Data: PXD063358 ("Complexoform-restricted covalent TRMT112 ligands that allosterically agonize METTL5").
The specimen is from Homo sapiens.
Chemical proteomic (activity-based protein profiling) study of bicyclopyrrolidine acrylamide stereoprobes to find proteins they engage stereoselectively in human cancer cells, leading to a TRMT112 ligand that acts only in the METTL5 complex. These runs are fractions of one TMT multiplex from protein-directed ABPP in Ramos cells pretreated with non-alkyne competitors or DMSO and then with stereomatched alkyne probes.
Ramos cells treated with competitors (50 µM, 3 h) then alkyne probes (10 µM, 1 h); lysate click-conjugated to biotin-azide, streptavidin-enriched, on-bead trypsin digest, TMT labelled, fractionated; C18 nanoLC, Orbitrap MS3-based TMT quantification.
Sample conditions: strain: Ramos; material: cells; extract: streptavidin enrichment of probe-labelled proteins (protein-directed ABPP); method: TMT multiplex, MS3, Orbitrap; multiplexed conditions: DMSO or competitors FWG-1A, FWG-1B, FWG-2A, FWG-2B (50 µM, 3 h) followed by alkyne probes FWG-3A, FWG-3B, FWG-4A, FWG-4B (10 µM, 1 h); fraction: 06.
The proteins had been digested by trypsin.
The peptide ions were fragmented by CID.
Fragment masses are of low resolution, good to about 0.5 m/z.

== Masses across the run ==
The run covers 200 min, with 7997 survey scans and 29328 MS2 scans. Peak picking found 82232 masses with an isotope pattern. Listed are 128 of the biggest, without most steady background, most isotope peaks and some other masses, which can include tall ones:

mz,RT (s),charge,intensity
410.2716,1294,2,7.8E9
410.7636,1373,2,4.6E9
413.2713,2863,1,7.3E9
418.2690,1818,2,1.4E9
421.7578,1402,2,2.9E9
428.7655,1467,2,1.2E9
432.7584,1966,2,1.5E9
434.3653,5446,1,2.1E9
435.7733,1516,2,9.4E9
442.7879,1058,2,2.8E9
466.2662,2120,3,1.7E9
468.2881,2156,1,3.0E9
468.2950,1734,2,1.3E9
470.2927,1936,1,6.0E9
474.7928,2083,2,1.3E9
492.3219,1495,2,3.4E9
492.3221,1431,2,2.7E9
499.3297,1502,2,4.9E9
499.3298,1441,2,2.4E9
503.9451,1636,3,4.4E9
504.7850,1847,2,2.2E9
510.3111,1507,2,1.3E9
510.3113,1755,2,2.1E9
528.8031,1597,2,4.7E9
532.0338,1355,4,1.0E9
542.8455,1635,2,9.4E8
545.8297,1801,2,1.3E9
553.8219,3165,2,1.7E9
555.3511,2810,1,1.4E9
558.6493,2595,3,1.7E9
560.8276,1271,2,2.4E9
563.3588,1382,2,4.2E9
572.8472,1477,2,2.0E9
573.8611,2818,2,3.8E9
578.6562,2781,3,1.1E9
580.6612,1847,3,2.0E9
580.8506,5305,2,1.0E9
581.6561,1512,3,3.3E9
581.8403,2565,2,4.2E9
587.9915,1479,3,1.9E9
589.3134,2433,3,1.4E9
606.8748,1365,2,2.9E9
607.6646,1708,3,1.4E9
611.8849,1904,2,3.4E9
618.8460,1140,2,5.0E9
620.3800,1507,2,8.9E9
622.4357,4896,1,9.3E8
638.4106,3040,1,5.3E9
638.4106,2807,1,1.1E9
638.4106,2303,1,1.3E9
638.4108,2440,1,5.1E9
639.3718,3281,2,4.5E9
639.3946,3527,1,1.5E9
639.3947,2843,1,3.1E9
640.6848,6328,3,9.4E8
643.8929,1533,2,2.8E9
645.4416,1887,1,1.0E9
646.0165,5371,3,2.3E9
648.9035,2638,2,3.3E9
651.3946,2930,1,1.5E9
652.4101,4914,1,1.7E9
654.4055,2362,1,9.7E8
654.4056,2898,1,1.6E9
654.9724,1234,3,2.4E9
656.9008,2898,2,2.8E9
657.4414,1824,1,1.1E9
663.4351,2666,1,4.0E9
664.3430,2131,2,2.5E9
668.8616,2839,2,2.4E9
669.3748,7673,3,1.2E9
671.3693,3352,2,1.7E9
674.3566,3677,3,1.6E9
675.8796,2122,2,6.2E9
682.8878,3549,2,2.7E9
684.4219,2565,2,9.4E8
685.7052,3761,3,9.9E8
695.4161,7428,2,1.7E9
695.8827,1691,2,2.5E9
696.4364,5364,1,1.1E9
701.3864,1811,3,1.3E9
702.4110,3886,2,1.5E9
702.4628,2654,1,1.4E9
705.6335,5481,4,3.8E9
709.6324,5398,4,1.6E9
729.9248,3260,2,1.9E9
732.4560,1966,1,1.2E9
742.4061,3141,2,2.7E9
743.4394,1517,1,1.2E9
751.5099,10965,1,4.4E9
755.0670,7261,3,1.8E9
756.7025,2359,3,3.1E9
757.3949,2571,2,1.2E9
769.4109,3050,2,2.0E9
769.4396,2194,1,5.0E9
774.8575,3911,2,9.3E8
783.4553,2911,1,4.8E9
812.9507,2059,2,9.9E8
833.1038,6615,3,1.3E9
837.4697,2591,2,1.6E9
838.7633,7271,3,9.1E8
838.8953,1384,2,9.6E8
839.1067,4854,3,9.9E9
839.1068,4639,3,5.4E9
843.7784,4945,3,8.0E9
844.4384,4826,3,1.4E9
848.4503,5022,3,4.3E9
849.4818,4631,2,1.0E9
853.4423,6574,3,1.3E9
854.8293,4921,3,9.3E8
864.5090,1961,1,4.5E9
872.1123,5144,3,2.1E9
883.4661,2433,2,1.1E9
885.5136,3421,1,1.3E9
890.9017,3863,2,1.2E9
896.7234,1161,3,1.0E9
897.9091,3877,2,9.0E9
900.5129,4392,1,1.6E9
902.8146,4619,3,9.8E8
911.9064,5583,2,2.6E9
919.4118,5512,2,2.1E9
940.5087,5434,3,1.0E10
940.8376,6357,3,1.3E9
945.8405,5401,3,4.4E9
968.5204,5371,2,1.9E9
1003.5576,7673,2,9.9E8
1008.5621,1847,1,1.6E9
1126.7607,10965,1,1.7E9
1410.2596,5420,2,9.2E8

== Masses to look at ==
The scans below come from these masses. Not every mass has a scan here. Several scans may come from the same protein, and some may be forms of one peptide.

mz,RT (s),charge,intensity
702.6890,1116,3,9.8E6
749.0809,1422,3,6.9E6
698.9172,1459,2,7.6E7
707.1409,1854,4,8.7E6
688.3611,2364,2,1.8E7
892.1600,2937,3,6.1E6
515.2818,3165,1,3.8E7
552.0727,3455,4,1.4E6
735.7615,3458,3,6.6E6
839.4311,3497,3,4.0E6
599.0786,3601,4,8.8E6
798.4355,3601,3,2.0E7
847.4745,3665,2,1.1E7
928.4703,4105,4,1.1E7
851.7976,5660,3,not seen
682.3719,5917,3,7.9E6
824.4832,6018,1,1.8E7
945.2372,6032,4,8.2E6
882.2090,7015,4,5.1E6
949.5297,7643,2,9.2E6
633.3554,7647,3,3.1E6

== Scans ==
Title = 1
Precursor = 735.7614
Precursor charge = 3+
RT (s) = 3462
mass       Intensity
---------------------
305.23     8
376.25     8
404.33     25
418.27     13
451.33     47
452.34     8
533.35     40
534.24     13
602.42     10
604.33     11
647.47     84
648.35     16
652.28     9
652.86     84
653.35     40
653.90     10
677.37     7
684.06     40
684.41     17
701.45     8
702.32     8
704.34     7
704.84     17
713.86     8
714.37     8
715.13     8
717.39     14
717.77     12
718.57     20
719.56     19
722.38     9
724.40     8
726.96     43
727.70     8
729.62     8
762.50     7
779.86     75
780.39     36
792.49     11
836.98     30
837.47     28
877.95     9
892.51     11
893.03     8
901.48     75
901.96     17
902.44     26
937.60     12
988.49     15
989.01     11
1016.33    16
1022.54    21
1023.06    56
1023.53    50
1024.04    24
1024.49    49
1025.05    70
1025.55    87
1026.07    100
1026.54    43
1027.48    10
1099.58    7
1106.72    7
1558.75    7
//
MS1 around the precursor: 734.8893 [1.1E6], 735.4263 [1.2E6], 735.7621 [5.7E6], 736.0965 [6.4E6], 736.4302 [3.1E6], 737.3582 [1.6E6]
Identified fragments:
* 451.33 = y1
* 647.47 = y3
* 762.50 = y4
* 1106.72 = y7
* 652.86 = y9²⁺
* 836.98 = y13²⁺
* 901.96 = y14²⁺
* 404.33 = b1
* 533.35 = b2
* 1099.58 = b8
* 722.38 = b11²⁺
* 1558.75 = b12
* 779.86 = b12²⁺
* 877.95 = b14²⁺
* 892.51 = y14-H2O²⁺
* 376.25 = a1
* 602.42 = a3
* 452.34 = y1 iso1
* 534.24 = b2 iso1
* 648.35 = y3 iso1
Best match: [+304.2071]-VEPVGDVVSTRDPVK[+304.2071] (99%)
From: Proliferation marker protein Ki-67 (MKI67, P46013)

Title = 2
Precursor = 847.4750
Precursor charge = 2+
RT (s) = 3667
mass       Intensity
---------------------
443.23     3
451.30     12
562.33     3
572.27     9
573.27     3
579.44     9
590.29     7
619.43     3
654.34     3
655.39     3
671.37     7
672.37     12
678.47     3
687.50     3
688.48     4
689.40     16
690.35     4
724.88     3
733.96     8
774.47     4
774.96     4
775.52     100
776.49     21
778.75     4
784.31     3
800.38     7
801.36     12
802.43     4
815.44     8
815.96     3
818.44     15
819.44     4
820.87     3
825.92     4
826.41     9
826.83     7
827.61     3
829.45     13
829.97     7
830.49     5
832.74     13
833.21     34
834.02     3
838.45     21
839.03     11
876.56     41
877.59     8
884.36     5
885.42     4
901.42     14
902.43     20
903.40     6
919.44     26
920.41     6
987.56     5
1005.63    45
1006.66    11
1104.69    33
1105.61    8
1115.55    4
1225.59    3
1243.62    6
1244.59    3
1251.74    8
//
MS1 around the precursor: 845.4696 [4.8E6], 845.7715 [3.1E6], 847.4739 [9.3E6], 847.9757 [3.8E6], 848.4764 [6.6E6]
Identified fragments:
* 451.30 = y1
* 579.44 = y2
* 678.47 = y3
* 775.52 = y4
* 876.56 = y5
* 1005.63 = y6
* 1104.69 = y7
* 1251.74 = y8
* 733.96 = y10²⁺
* 443.23 = b4
* 590.29 = b5
* 689.40 = b6
* 818.44 = b7
* 919.44 = b8
* 1115.55 = b10
* 1243.62 = b11
* 987.56 = y6-H2O
* 572.27 = b5-H2O
* 671.37 = b6-H2O
* 672.37 = b6-NH3
* 800.38 = b7-H2O
* 801.36 = b7-NH3
* 901.42 = b8-H2O
* 902.43 = b8-NH3
* 1225.59 = b11-H2O
* 838.45 = precursor-H2O²⁺
* 690.35 = b6 iso1
* 776.49 = y4 iso1
* 802.43 = b7-NH3 iso1
* 819.44 = b7 iso1
* 877.59 = y5 iso1
* 903.40 = b8-NH3 iso1
* 920.41 = b8 iso1
* 1006.66 = y6 iso1
* 1105.61 = y7 iso1
* 1244.59 = b11 iso1
Best match: NINTFVETPVQK[+304.2071] (99%)
From: Proliferation marker protein Ki-67 (MKI67, P46013)

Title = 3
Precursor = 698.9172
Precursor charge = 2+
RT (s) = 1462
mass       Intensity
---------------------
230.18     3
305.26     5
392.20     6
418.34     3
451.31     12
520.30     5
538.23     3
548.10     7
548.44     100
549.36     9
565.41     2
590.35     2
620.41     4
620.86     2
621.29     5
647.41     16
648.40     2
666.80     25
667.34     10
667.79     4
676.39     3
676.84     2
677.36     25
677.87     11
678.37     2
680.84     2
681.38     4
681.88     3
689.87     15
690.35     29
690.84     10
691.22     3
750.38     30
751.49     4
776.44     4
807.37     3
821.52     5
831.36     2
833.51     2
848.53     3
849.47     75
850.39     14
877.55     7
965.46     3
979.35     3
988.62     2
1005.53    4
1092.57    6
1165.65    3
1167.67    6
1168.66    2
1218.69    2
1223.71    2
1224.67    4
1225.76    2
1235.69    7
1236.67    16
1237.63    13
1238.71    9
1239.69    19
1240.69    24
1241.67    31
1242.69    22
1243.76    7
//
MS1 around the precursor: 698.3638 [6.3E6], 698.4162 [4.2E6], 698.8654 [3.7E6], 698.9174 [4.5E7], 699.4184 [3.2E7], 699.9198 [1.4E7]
Identified fragments:
* 451.31 = y1
* 548.44 = y2
* 647.41 = y3
* 776.44 = y4
* 877.55 = y5
* 1005.53 = y6
* 392.20 = b1
* 520.30 = b2
* 621.29 = b3
* 750.38 = b4
* 849.47 = b5
* 988.62 = y6-NH3
* 831.36 = b5-H2O
* 821.52 = a5
* 689.87 = precursor-H2O²⁺
* 549.36 = y2 iso1
* 648.40 = y3 iso1
* 751.49 = b4 iso1
* 850.39 = b5 iso1
Best match: [+304.2071]-SQTEVPK[+304.2071] (99%)
From: Proliferation marker protein Ki-67 (MKI67, P46013)

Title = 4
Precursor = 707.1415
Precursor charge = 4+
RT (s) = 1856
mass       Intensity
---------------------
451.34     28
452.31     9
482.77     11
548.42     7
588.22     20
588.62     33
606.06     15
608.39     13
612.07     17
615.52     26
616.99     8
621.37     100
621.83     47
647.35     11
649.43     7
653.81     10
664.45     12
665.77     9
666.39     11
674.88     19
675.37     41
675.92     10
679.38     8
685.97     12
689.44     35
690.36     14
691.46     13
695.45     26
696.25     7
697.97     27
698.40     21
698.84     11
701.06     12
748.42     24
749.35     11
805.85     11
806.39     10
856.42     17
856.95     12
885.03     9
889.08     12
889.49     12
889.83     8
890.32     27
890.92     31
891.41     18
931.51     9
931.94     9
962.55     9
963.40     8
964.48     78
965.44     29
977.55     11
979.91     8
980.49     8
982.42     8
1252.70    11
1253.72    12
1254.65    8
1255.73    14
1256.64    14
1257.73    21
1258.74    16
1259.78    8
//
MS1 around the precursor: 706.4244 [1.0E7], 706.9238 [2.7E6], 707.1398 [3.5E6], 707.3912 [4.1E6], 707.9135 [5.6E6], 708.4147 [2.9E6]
Identified fragments:
* 451.34 = y1
* 695.45 = y3
* 964.48 = y6
* 482.77 = y6²⁺
* 805.85 = y9²⁺
* 856.42 = y10²⁺
* 616.99 = y11³⁺
* 647.35 = b3
* 977.55 = b6
* 608.39 = b8²⁺
* 665.77 = b9²⁺
* 588.62 = b10³⁺
* 931.51 = b11²⁺
* 621.37 = b11³⁺
* 979.91 = b12²⁺
* 548.42 = y2-H2O
* 452.31 = y1 iso1
* 696.25 = y3 iso1
* 965.44 = y6 iso1
Best match: [+304.2071]-QLTQTTHTDK[+304.2071]VPGDEDK[+304.2071] (99%)
From: Proliferation marker protein Ki-67 (MKI67, P46013)

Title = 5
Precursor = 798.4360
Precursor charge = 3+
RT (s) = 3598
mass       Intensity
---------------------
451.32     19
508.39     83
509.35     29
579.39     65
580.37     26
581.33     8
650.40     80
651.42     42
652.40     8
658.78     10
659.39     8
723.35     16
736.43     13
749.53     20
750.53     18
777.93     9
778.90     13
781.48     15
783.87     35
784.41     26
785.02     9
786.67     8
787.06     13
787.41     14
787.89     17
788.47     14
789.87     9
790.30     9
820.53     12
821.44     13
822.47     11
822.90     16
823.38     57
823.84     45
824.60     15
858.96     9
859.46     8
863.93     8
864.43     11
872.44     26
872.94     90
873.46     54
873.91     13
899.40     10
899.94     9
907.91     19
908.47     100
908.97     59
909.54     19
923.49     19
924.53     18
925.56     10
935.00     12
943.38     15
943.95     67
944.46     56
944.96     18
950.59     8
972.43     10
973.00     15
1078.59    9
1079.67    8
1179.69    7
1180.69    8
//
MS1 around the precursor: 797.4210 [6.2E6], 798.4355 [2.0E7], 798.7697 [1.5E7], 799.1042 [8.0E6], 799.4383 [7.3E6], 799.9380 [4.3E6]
Identified fragments:
* 451.32 = y1
* 508.39 = y2
* 579.39 = y3
* 650.40 = y4
* 749.53 = y5
* 820.53 = y6
* 1078.59 = y8
* 1179.69 = y9
* 786.67 = y13²⁺
* 923.49 = b5
* 723.35 = b10²⁺
* 787.89 = b11²⁺
* 823.38 = b12²⁺
* 872.94 = b13²⁺
* 907.91 = b14²⁺
* 943.95 = b15²⁺
* 658.78 = y10²⁺ or b9²⁺
* 509.35 = y2 iso1
* 580.37 = y3 iso1
* 651.42 = y4 iso1
* 1079.67 = y8 iso1
Best match: [+304.2071]-ELFQTPGHTEEAVAAGK[+304.2071] (99%)
From: Proliferation marker protein Ki-67 (MKI67, P46013)

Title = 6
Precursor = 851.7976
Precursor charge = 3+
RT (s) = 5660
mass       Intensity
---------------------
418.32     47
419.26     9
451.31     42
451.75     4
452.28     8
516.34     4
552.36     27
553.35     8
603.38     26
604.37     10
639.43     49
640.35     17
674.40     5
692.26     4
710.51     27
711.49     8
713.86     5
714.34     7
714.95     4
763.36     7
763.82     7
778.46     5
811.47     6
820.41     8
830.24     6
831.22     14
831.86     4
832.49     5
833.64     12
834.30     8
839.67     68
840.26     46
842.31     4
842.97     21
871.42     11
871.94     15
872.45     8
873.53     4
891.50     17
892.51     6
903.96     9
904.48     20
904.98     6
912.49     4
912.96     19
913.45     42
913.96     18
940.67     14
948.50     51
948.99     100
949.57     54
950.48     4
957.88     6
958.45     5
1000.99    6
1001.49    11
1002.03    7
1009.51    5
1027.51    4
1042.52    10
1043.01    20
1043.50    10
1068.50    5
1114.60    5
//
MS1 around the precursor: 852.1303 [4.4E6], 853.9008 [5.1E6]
Identified fragments:
* 451.31 = y1
* 552.36 = y2
* 639.43 = y3
* 710.51 = y4
* 811.47 = y5
* 912.49 = y6
* 1027.51 = y7
* 418.32 = b1
* 891.50 = b5
* 713.86 = b10²⁺
* 871.94 = b13²⁺
* 1001.49 = b16²⁺
* 912.96 = b14-H2O²⁺
* 948.50 = b15-H2O²⁺
* 1042.52 = b17-H2O²⁺
* 419.26 = b1 iso1
* 553.35 = y2 iso1
* 640.35 = y3 iso1
* 711.49 = y4 iso1
* 892.51 = b5 iso1
Best match: [+304.2071]-IPC[+57.0215]ESPPLEVVDTTASTK[+304.2071] at M+1 (99%)
From: Proliferation marker protein Ki-67 (MKI67, P46013)

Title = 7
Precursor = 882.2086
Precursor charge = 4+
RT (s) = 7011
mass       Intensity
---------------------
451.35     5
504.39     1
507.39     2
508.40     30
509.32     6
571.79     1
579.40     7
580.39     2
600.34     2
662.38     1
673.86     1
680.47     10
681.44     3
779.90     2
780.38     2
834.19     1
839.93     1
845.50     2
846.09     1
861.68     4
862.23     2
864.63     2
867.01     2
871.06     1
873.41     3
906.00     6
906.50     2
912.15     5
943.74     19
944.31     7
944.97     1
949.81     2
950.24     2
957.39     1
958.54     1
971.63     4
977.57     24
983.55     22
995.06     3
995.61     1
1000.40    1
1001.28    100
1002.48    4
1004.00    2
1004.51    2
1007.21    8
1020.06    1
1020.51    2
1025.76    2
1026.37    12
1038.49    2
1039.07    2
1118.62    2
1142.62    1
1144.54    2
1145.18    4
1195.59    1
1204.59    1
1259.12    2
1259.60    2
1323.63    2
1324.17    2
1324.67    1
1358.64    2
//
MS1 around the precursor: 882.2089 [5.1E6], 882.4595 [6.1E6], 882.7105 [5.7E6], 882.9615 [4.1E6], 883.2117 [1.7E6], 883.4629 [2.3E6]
Identified fragments:
* 451.35 = y1
* 508.40 = y2
* 579.40 = y3
* 680.47 = y4
* 995.06 = b16-H2O²⁺
* 509.32 = y2 iso1
* 580.39 = y3 iso1
* 681.44 = y4 iso1
Best match: [+304.2071]-AQPLEDLAGFTELSETSGHTQESLTAGK[+304.2071] (90%)
From: Proliferation marker protein Ki-67 (MKI67, P46013)

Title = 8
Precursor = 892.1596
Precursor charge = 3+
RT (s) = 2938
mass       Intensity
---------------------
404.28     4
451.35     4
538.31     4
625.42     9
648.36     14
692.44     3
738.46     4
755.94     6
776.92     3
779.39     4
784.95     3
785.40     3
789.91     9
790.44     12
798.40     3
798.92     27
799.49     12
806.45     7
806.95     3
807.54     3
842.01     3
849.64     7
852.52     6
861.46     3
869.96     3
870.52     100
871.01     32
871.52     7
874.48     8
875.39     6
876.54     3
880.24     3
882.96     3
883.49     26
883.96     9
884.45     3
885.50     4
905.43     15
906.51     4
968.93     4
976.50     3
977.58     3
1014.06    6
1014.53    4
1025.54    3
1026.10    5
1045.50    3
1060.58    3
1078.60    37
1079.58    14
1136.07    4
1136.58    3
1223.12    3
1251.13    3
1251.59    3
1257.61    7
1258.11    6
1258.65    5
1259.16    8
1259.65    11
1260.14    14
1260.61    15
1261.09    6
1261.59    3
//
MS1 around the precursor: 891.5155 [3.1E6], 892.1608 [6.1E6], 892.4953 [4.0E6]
Identified fragments:
* 451.35 = y1
* 538.31 = y2
* 625.42 = y3
* 738.46 = y4
* 852.52 = y5
* 1078.60 = y7
* 755.94 = y8²⁺
* 806.45 = y9²⁺
* 842.01 = y10²⁺
* 885.50 = y11²⁺
* 1014.06 = y14²⁺
* 1136.07 = y16²⁺
* 404.28 = b1
* 648.36 = b3
* 790.44 = b5
* 905.43 = b6
* 798.92 = b10²⁺
* 1025.54 = b14²⁺
* 1045.50 = b8-H2O
* 789.91 = b10-H2O²⁺
* 906.51 = b6 iso1
* 1079.58 = y7 iso1
Best match: [+304.2071]-VEDAADSATK[+304.2071]PENLSSK[+304.2071] (99%)
From: Proliferation marker protein Ki-67 (MKI67, P46013)

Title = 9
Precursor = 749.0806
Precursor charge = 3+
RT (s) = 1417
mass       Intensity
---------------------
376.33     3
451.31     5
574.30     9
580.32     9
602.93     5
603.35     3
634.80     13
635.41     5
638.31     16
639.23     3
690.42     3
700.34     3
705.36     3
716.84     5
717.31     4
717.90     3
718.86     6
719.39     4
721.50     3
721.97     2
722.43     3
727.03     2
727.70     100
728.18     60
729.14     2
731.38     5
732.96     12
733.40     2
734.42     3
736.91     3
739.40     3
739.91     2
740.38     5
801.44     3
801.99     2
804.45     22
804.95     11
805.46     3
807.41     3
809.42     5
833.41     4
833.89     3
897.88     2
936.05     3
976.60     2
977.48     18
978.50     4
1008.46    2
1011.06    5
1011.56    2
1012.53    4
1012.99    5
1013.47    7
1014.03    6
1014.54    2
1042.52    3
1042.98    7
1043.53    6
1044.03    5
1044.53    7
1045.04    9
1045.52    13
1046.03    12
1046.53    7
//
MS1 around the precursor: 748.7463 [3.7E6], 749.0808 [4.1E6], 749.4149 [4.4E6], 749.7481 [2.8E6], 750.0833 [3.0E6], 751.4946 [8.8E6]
Identified fragments:
* 451.31 = y1
* 580.32 = y2
* 809.42 = y5
* 977.48 = y7
* 705.36 = y8²⁺
* 804.45 = y10²⁺
* 376.33 = b1
* 638.31 = b3
* 739.40 = b4
* 634.80 = b6²⁺
* 718.86 = b8²⁺
* 833.41 = b11²⁺
* 734.42 = y4-H2O
* 639.23 = b3 iso1
* 978.50 = y7 iso1
Best match: [+304.2071]-AM[+15.9949]DTPK[+304.2071]PAGGDEK[+304.2071] (99%)
From: Proliferation marker protein Ki-67 (MKI67, P46013)

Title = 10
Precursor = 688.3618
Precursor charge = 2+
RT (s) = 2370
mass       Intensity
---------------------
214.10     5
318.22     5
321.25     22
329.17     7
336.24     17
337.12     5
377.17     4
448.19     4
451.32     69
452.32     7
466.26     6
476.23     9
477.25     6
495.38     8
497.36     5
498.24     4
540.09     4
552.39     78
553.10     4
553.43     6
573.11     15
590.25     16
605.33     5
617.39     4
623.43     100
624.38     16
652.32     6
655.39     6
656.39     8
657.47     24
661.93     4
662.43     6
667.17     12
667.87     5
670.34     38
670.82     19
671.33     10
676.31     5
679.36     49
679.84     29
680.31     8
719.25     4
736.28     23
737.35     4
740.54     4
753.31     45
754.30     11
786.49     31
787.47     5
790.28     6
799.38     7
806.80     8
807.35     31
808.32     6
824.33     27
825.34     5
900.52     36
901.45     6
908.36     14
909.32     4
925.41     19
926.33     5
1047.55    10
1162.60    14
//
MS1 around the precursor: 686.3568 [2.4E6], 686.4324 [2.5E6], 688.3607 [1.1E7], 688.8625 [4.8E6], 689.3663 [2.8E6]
Identified fragments:
* 451.32 = y1
* 552.39 = y2
* 623.43 = y3
* 786.49 = y4
* 900.52 = y5
* 1047.55 = y6
* 1162.60 = y7
* 214.10 = b2
* 329.17 = b3
* 476.23 = b4
* 590.25 = b5
* 753.31 = b6
* 824.33 = b7
* 925.41 = b8
* 605.33 = y3-H2O
* 736.28 = b6-NH3
* 807.35 = b7-NH3
* 908.36 = b8-NH3
* 448.19 = a4
* 679.36 = precursor-H2O²⁺
* 452.32 = y1 iso1
* 624.38 = y3 iso1
* 737.35 = b6-NH3 iso1
* 754.30 = b6 iso1
* 787.47 = y4 iso1
* 808.32 = b7-NH3 iso1
* 825.34 = b7 iso1
* 901.45 = y5 iso1
* 909.32 = b8-NH3 iso1
* 926.33 = b8 iso1
Best match: NVDFNYATK[+304.2071] (99%)
From: Ataxin-2-like protein (ATXN2L, Q8WWM7)

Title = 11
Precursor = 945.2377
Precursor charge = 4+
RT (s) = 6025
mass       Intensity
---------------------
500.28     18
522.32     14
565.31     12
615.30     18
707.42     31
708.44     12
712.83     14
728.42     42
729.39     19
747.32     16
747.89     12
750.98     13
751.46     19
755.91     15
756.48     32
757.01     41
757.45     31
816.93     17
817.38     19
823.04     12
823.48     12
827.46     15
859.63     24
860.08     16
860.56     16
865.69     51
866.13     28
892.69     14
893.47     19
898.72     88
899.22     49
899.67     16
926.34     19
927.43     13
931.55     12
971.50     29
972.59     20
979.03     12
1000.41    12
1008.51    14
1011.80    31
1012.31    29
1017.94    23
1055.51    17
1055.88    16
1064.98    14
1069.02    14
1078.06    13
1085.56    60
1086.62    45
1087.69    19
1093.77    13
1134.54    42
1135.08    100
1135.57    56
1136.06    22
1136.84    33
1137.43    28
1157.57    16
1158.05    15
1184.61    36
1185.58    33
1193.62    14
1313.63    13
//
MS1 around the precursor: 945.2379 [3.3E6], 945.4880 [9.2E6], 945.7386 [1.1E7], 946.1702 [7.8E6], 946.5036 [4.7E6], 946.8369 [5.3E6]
Identified fragments:
* 500.28 = y4
* 615.30 = y5
* 728.42 = y6
* 827.46 = y7
* 971.50 = y9
* 1085.56 = y10
* 1184.61 = y11
* 707.42 = y13²⁺
* 755.91 = y14²⁺
* 926.34 = b5
* 1135.08 = b17²⁺
* 757.01 = b17³⁺
* 898.72 = b21³⁺
* 1136.84 = b28³⁺
* 865.69 = b20³⁺ or y24³⁺
* 1078.06 = y29³⁺ or b16²⁺
* 729.39 = y6 iso1
* 927.43 = b5 iso1
* 972.59 = y9 iso1
* 1086.62 = y10 iso1
* 1185.58 = y11 iso1
Best match: [+304.2071]-IEIHEQEAILHNFSSTNPTQVNGSVIDEPVR (90%)
From: Proliferation marker protein Ki-67 (MKI67, P46013)

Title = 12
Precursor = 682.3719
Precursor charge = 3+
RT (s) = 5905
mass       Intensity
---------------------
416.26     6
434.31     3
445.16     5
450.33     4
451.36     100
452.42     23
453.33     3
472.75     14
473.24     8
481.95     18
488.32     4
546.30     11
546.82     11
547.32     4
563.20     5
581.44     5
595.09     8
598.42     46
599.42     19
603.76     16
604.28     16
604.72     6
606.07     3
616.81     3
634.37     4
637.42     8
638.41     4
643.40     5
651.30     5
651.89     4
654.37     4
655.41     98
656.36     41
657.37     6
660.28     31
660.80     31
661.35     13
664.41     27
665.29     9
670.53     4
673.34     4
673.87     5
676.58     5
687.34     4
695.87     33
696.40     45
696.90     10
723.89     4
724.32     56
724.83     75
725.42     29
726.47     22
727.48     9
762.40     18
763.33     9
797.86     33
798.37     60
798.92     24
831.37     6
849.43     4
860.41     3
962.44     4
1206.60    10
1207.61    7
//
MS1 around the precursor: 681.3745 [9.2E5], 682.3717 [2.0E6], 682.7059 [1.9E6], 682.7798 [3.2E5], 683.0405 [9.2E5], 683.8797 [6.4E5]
Identified fragments:
* 451.36 = y1
* 598.42 = y2
* 655.41 = y3
* 726.47 = y4
* 563.20 = b2
* 634.37 = b3
* 762.40 = b4
* 849.43 = b5
* 962.44 = b6
* 481.95 = b6²⁺
* 546.30 = b7²⁺
* 1206.60 = b8
* 604.28 = b8²⁺
* 660.28 = b9²⁺
* 695.87 = b10²⁺
* 724.83 = b11²⁺
* 798.37 = b12²⁺
* 581.44 = y2-NH3
* 637.42 = y3-H2O
* 831.37 = b5-H2O
* 472.75 = b6-H2O²⁺
* 651.30 = b9-H2O²⁺
* 452.42 = y1 iso1
* 599.42 = y2 iso1
* 656.36 = y3 iso1
* 727.48 = y4 iso1
* 763.33 = b4 iso1
* 1207.61 = b8 iso1
Best match: [+304.2071]-EEAQSLEDLAGFK[+304.2071] (99%)
From: Proliferation marker protein Ki-67 (MKI67, P46013)

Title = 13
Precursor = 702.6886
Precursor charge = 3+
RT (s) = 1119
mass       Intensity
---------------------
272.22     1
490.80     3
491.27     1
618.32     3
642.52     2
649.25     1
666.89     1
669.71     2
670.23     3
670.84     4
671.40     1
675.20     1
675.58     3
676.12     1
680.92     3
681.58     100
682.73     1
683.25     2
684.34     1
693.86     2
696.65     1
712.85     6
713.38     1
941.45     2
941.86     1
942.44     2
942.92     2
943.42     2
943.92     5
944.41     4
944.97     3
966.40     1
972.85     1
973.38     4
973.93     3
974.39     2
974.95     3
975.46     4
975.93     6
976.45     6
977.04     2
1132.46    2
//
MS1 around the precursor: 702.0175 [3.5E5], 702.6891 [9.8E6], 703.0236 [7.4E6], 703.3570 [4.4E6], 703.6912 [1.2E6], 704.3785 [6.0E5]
Identified fragments:
* 712.85 = b9²⁺
Best match: [+304.2071]-GK[+304.2071]GEAGNSDSM[+15.9949]C[+57.0215]LR (60%)
From: Proliferation marker protein Ki-67 (MKI67, P46013), if the peptide is right

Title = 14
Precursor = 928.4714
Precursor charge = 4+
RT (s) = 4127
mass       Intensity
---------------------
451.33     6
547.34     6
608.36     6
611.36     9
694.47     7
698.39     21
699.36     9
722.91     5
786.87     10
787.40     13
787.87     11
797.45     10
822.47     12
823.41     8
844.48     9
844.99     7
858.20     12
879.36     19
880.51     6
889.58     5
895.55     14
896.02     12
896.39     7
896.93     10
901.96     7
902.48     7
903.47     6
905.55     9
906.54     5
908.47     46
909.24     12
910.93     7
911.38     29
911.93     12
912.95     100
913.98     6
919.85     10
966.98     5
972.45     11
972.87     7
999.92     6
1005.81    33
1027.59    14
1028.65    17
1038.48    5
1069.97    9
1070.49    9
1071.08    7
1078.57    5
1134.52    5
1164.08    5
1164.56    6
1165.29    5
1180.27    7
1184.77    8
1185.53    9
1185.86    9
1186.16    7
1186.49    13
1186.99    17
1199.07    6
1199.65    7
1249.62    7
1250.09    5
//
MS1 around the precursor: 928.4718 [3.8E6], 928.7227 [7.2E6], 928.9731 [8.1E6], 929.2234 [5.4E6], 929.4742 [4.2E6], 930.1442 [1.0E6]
Identified fragments:
* 451.33 = y1
* 611.36 = y2
* 698.39 = y3
* 797.45 = y4
* 1027.59 = y6
* 844.48 = y9²⁺
* 901.96 = y10²⁺
* 547.34 = b2
* 694.47 = b3
* 822.47 = b4
* 722.91 = b10²⁺
* 787.40 = b11²⁺
* 972.45 = b20³⁺
* 908.47 = y5-H2O
* 905.55 = b5-H2O
* 1069.97 = b16²⁺ or y13²⁺
* 699.36 = y3 iso1
* 823.41 = b4 iso1
Best match: [+304.2071]-ELFQTPGHTEESM[+15.9949]TDDK[+304.2071]ITEVSC[+57.0215]K[+304.2071] (99%)
From: Proliferation marker protein Ki-67 (MKI67, P46013)

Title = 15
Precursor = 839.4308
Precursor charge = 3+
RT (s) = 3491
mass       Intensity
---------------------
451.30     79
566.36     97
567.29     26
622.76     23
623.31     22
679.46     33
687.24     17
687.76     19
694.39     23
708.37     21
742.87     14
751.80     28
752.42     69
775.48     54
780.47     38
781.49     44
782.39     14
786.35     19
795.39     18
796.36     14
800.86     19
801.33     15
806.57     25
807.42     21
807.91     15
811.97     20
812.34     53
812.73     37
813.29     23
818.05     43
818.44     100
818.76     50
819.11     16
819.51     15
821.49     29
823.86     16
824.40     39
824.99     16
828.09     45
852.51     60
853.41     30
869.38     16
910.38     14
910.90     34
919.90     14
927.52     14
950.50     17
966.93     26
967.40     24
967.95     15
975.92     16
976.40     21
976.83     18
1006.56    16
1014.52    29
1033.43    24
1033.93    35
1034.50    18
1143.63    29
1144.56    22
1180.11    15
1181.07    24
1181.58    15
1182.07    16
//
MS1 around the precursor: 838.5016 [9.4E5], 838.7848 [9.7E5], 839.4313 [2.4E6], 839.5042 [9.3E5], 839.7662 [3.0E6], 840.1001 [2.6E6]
Identified fragments:
* 451.30 = y1
* 566.36 = y2
* 679.46 = y3
* 780.47 = y4
* 927.52 = y5
* 1014.52 = y6
* 694.39 = b3
* 781.49 = b4
* 852.51 = b5
* 1006.56 = b7
* 622.76 = b9²⁺
* 751.80 = b11²⁺
* 795.39 = b12²⁺
* 869.38 = b13²⁺
* 975.92 = b15²⁺
* 1033.93 = b16²⁺
* 742.87 = b11-H2O²⁺
* 687.24 = y9²⁺ or b10²⁺
* 1143.63 = y7 or b8
* 567.29 = y2 iso1
* 782.39 = b4 iso1
* 853.41 = b5 iso1
Best match: [+304.2071]-ELFSAPGHTEESM[+15.9949]TIDK[+304.2071] (99%)
From: Proliferation marker protein Ki-67 (MKI67, P46013)

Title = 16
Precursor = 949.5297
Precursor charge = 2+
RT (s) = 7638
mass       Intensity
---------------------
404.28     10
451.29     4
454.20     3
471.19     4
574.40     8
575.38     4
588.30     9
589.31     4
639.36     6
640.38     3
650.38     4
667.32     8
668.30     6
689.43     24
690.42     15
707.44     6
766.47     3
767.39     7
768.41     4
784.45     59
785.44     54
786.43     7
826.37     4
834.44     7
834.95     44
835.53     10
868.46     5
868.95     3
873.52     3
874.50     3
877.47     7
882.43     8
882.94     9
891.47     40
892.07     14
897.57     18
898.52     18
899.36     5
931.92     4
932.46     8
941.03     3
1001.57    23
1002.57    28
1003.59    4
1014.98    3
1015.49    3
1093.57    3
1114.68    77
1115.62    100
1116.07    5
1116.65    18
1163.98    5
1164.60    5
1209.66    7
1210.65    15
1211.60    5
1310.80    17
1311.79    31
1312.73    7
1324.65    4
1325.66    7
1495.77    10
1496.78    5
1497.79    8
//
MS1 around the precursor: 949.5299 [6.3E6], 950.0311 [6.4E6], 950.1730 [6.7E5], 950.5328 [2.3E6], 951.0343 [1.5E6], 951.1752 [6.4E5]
Identified fragments:
* 588.30 = y6
* 784.45 = y8
* 897.57 = y9
* 1209.66 = y12
* 1324.65 = y13
* 404.28 = b1
* 574.40 = b3
* 689.43 = b4
* 873.52 = b6
* 1001.57 = b7
* 1114.68 = b8
* 1310.80 = b10
* 766.47 = y8-H2O
* 767.39 = y8-NH3
* 589.31 = y6 iso1
Best match: [+304.2071]-VGLDPSQLPVGENGIV (99%)
From: Methylthioribulose-1-phosphate dehydratase (APIP, Q96GX9)

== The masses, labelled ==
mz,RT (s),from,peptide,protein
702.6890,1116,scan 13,[+304.2071]-GK[+304.2071]GEAGNSDSM[+15.9949]C[+57.0215]LR (uncertain),"MKI67, if the peptide is right"
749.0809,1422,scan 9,[+304.2071]-AM[+15.9949]DTPK[+304.2071]PAGGDEK[+304.2071],MKI67
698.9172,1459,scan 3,[+304.2071]-SQTEVPK[+304.2071],MKI67
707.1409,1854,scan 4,[+304.2071]-QLTQTTHTDK[+304.2071]VPGDEDK[+304.2071],MKI67
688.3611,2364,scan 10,NVDFNYATK[+304.2071],ATXN2L
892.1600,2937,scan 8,[+304.2071]-VEDAADSATK[+304.2071]PENLSSK[+304.2071],MKI67
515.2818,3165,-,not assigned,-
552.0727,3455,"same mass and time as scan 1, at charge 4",[+304.2071]-VEPVGDVVSTRDPVK[+304.2071],MKI67
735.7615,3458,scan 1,[+304.2071]-VEPVGDVVSTRDPVK[+304.2071],MKI67
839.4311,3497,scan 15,[+304.2071]-ELFSAPGHTEESM[+15.9949]TIDK[+304.2071],MKI67
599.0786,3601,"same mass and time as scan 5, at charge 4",[+304.2071]-ELFQTPGHTEEAVAAGK[+304.2071],MKI67
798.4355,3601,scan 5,[+304.2071]-ELFQTPGHTEEAVAAGK[+304.2071],MKI67
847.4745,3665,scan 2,NINTFVETPVQK[+304.2071],MKI67
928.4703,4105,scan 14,[+304.2071]-ELFQTPGHTEESM[+15.9949]TDDK[+304.2071]ITEVSC[+57.0215]K[+304.2071],MKI67
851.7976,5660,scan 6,[+304.2071]-IPC[+57.0215]ESPPLEVVDTTASTK[+304.2071] at M+1,MKI67
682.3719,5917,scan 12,[+304.2071]-EEAQSLEDLAGFK[+304.2071],MKI67
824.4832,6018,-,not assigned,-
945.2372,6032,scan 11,[+304.2071]-IEIHEQEAILHNFSSTNPTQVNGSVIDEPVR,MKI67
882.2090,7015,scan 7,[+304.2071]-AQPLEDLAGFTELSETSGHTQESLTAGK[+304.2071],MKI67
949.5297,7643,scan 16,[+304.2071]-VGLDPSQLPVGENGIV,APIP
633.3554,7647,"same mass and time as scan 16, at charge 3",[+304.2071]-VGLDPSQLPVGENGIV,APIP

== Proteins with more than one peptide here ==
- Scans 1, 2, 3, 4, 5, 6, 7, 8, 9, 11, 12, 14 and 15: 13 peptides of Proliferation marker protein Ki-67 (MKI67, P46013). These scans cover residues 51-81, 405-421, 609-615, 1094-1106, 1351-1367, 1959-1982, 2139-2155, 2265-2277, 2399-2410, 2564-2580, 2673-2700, 2704-2721 and 2968-2982 of its 3256 residues. Scan 13 may belong here too.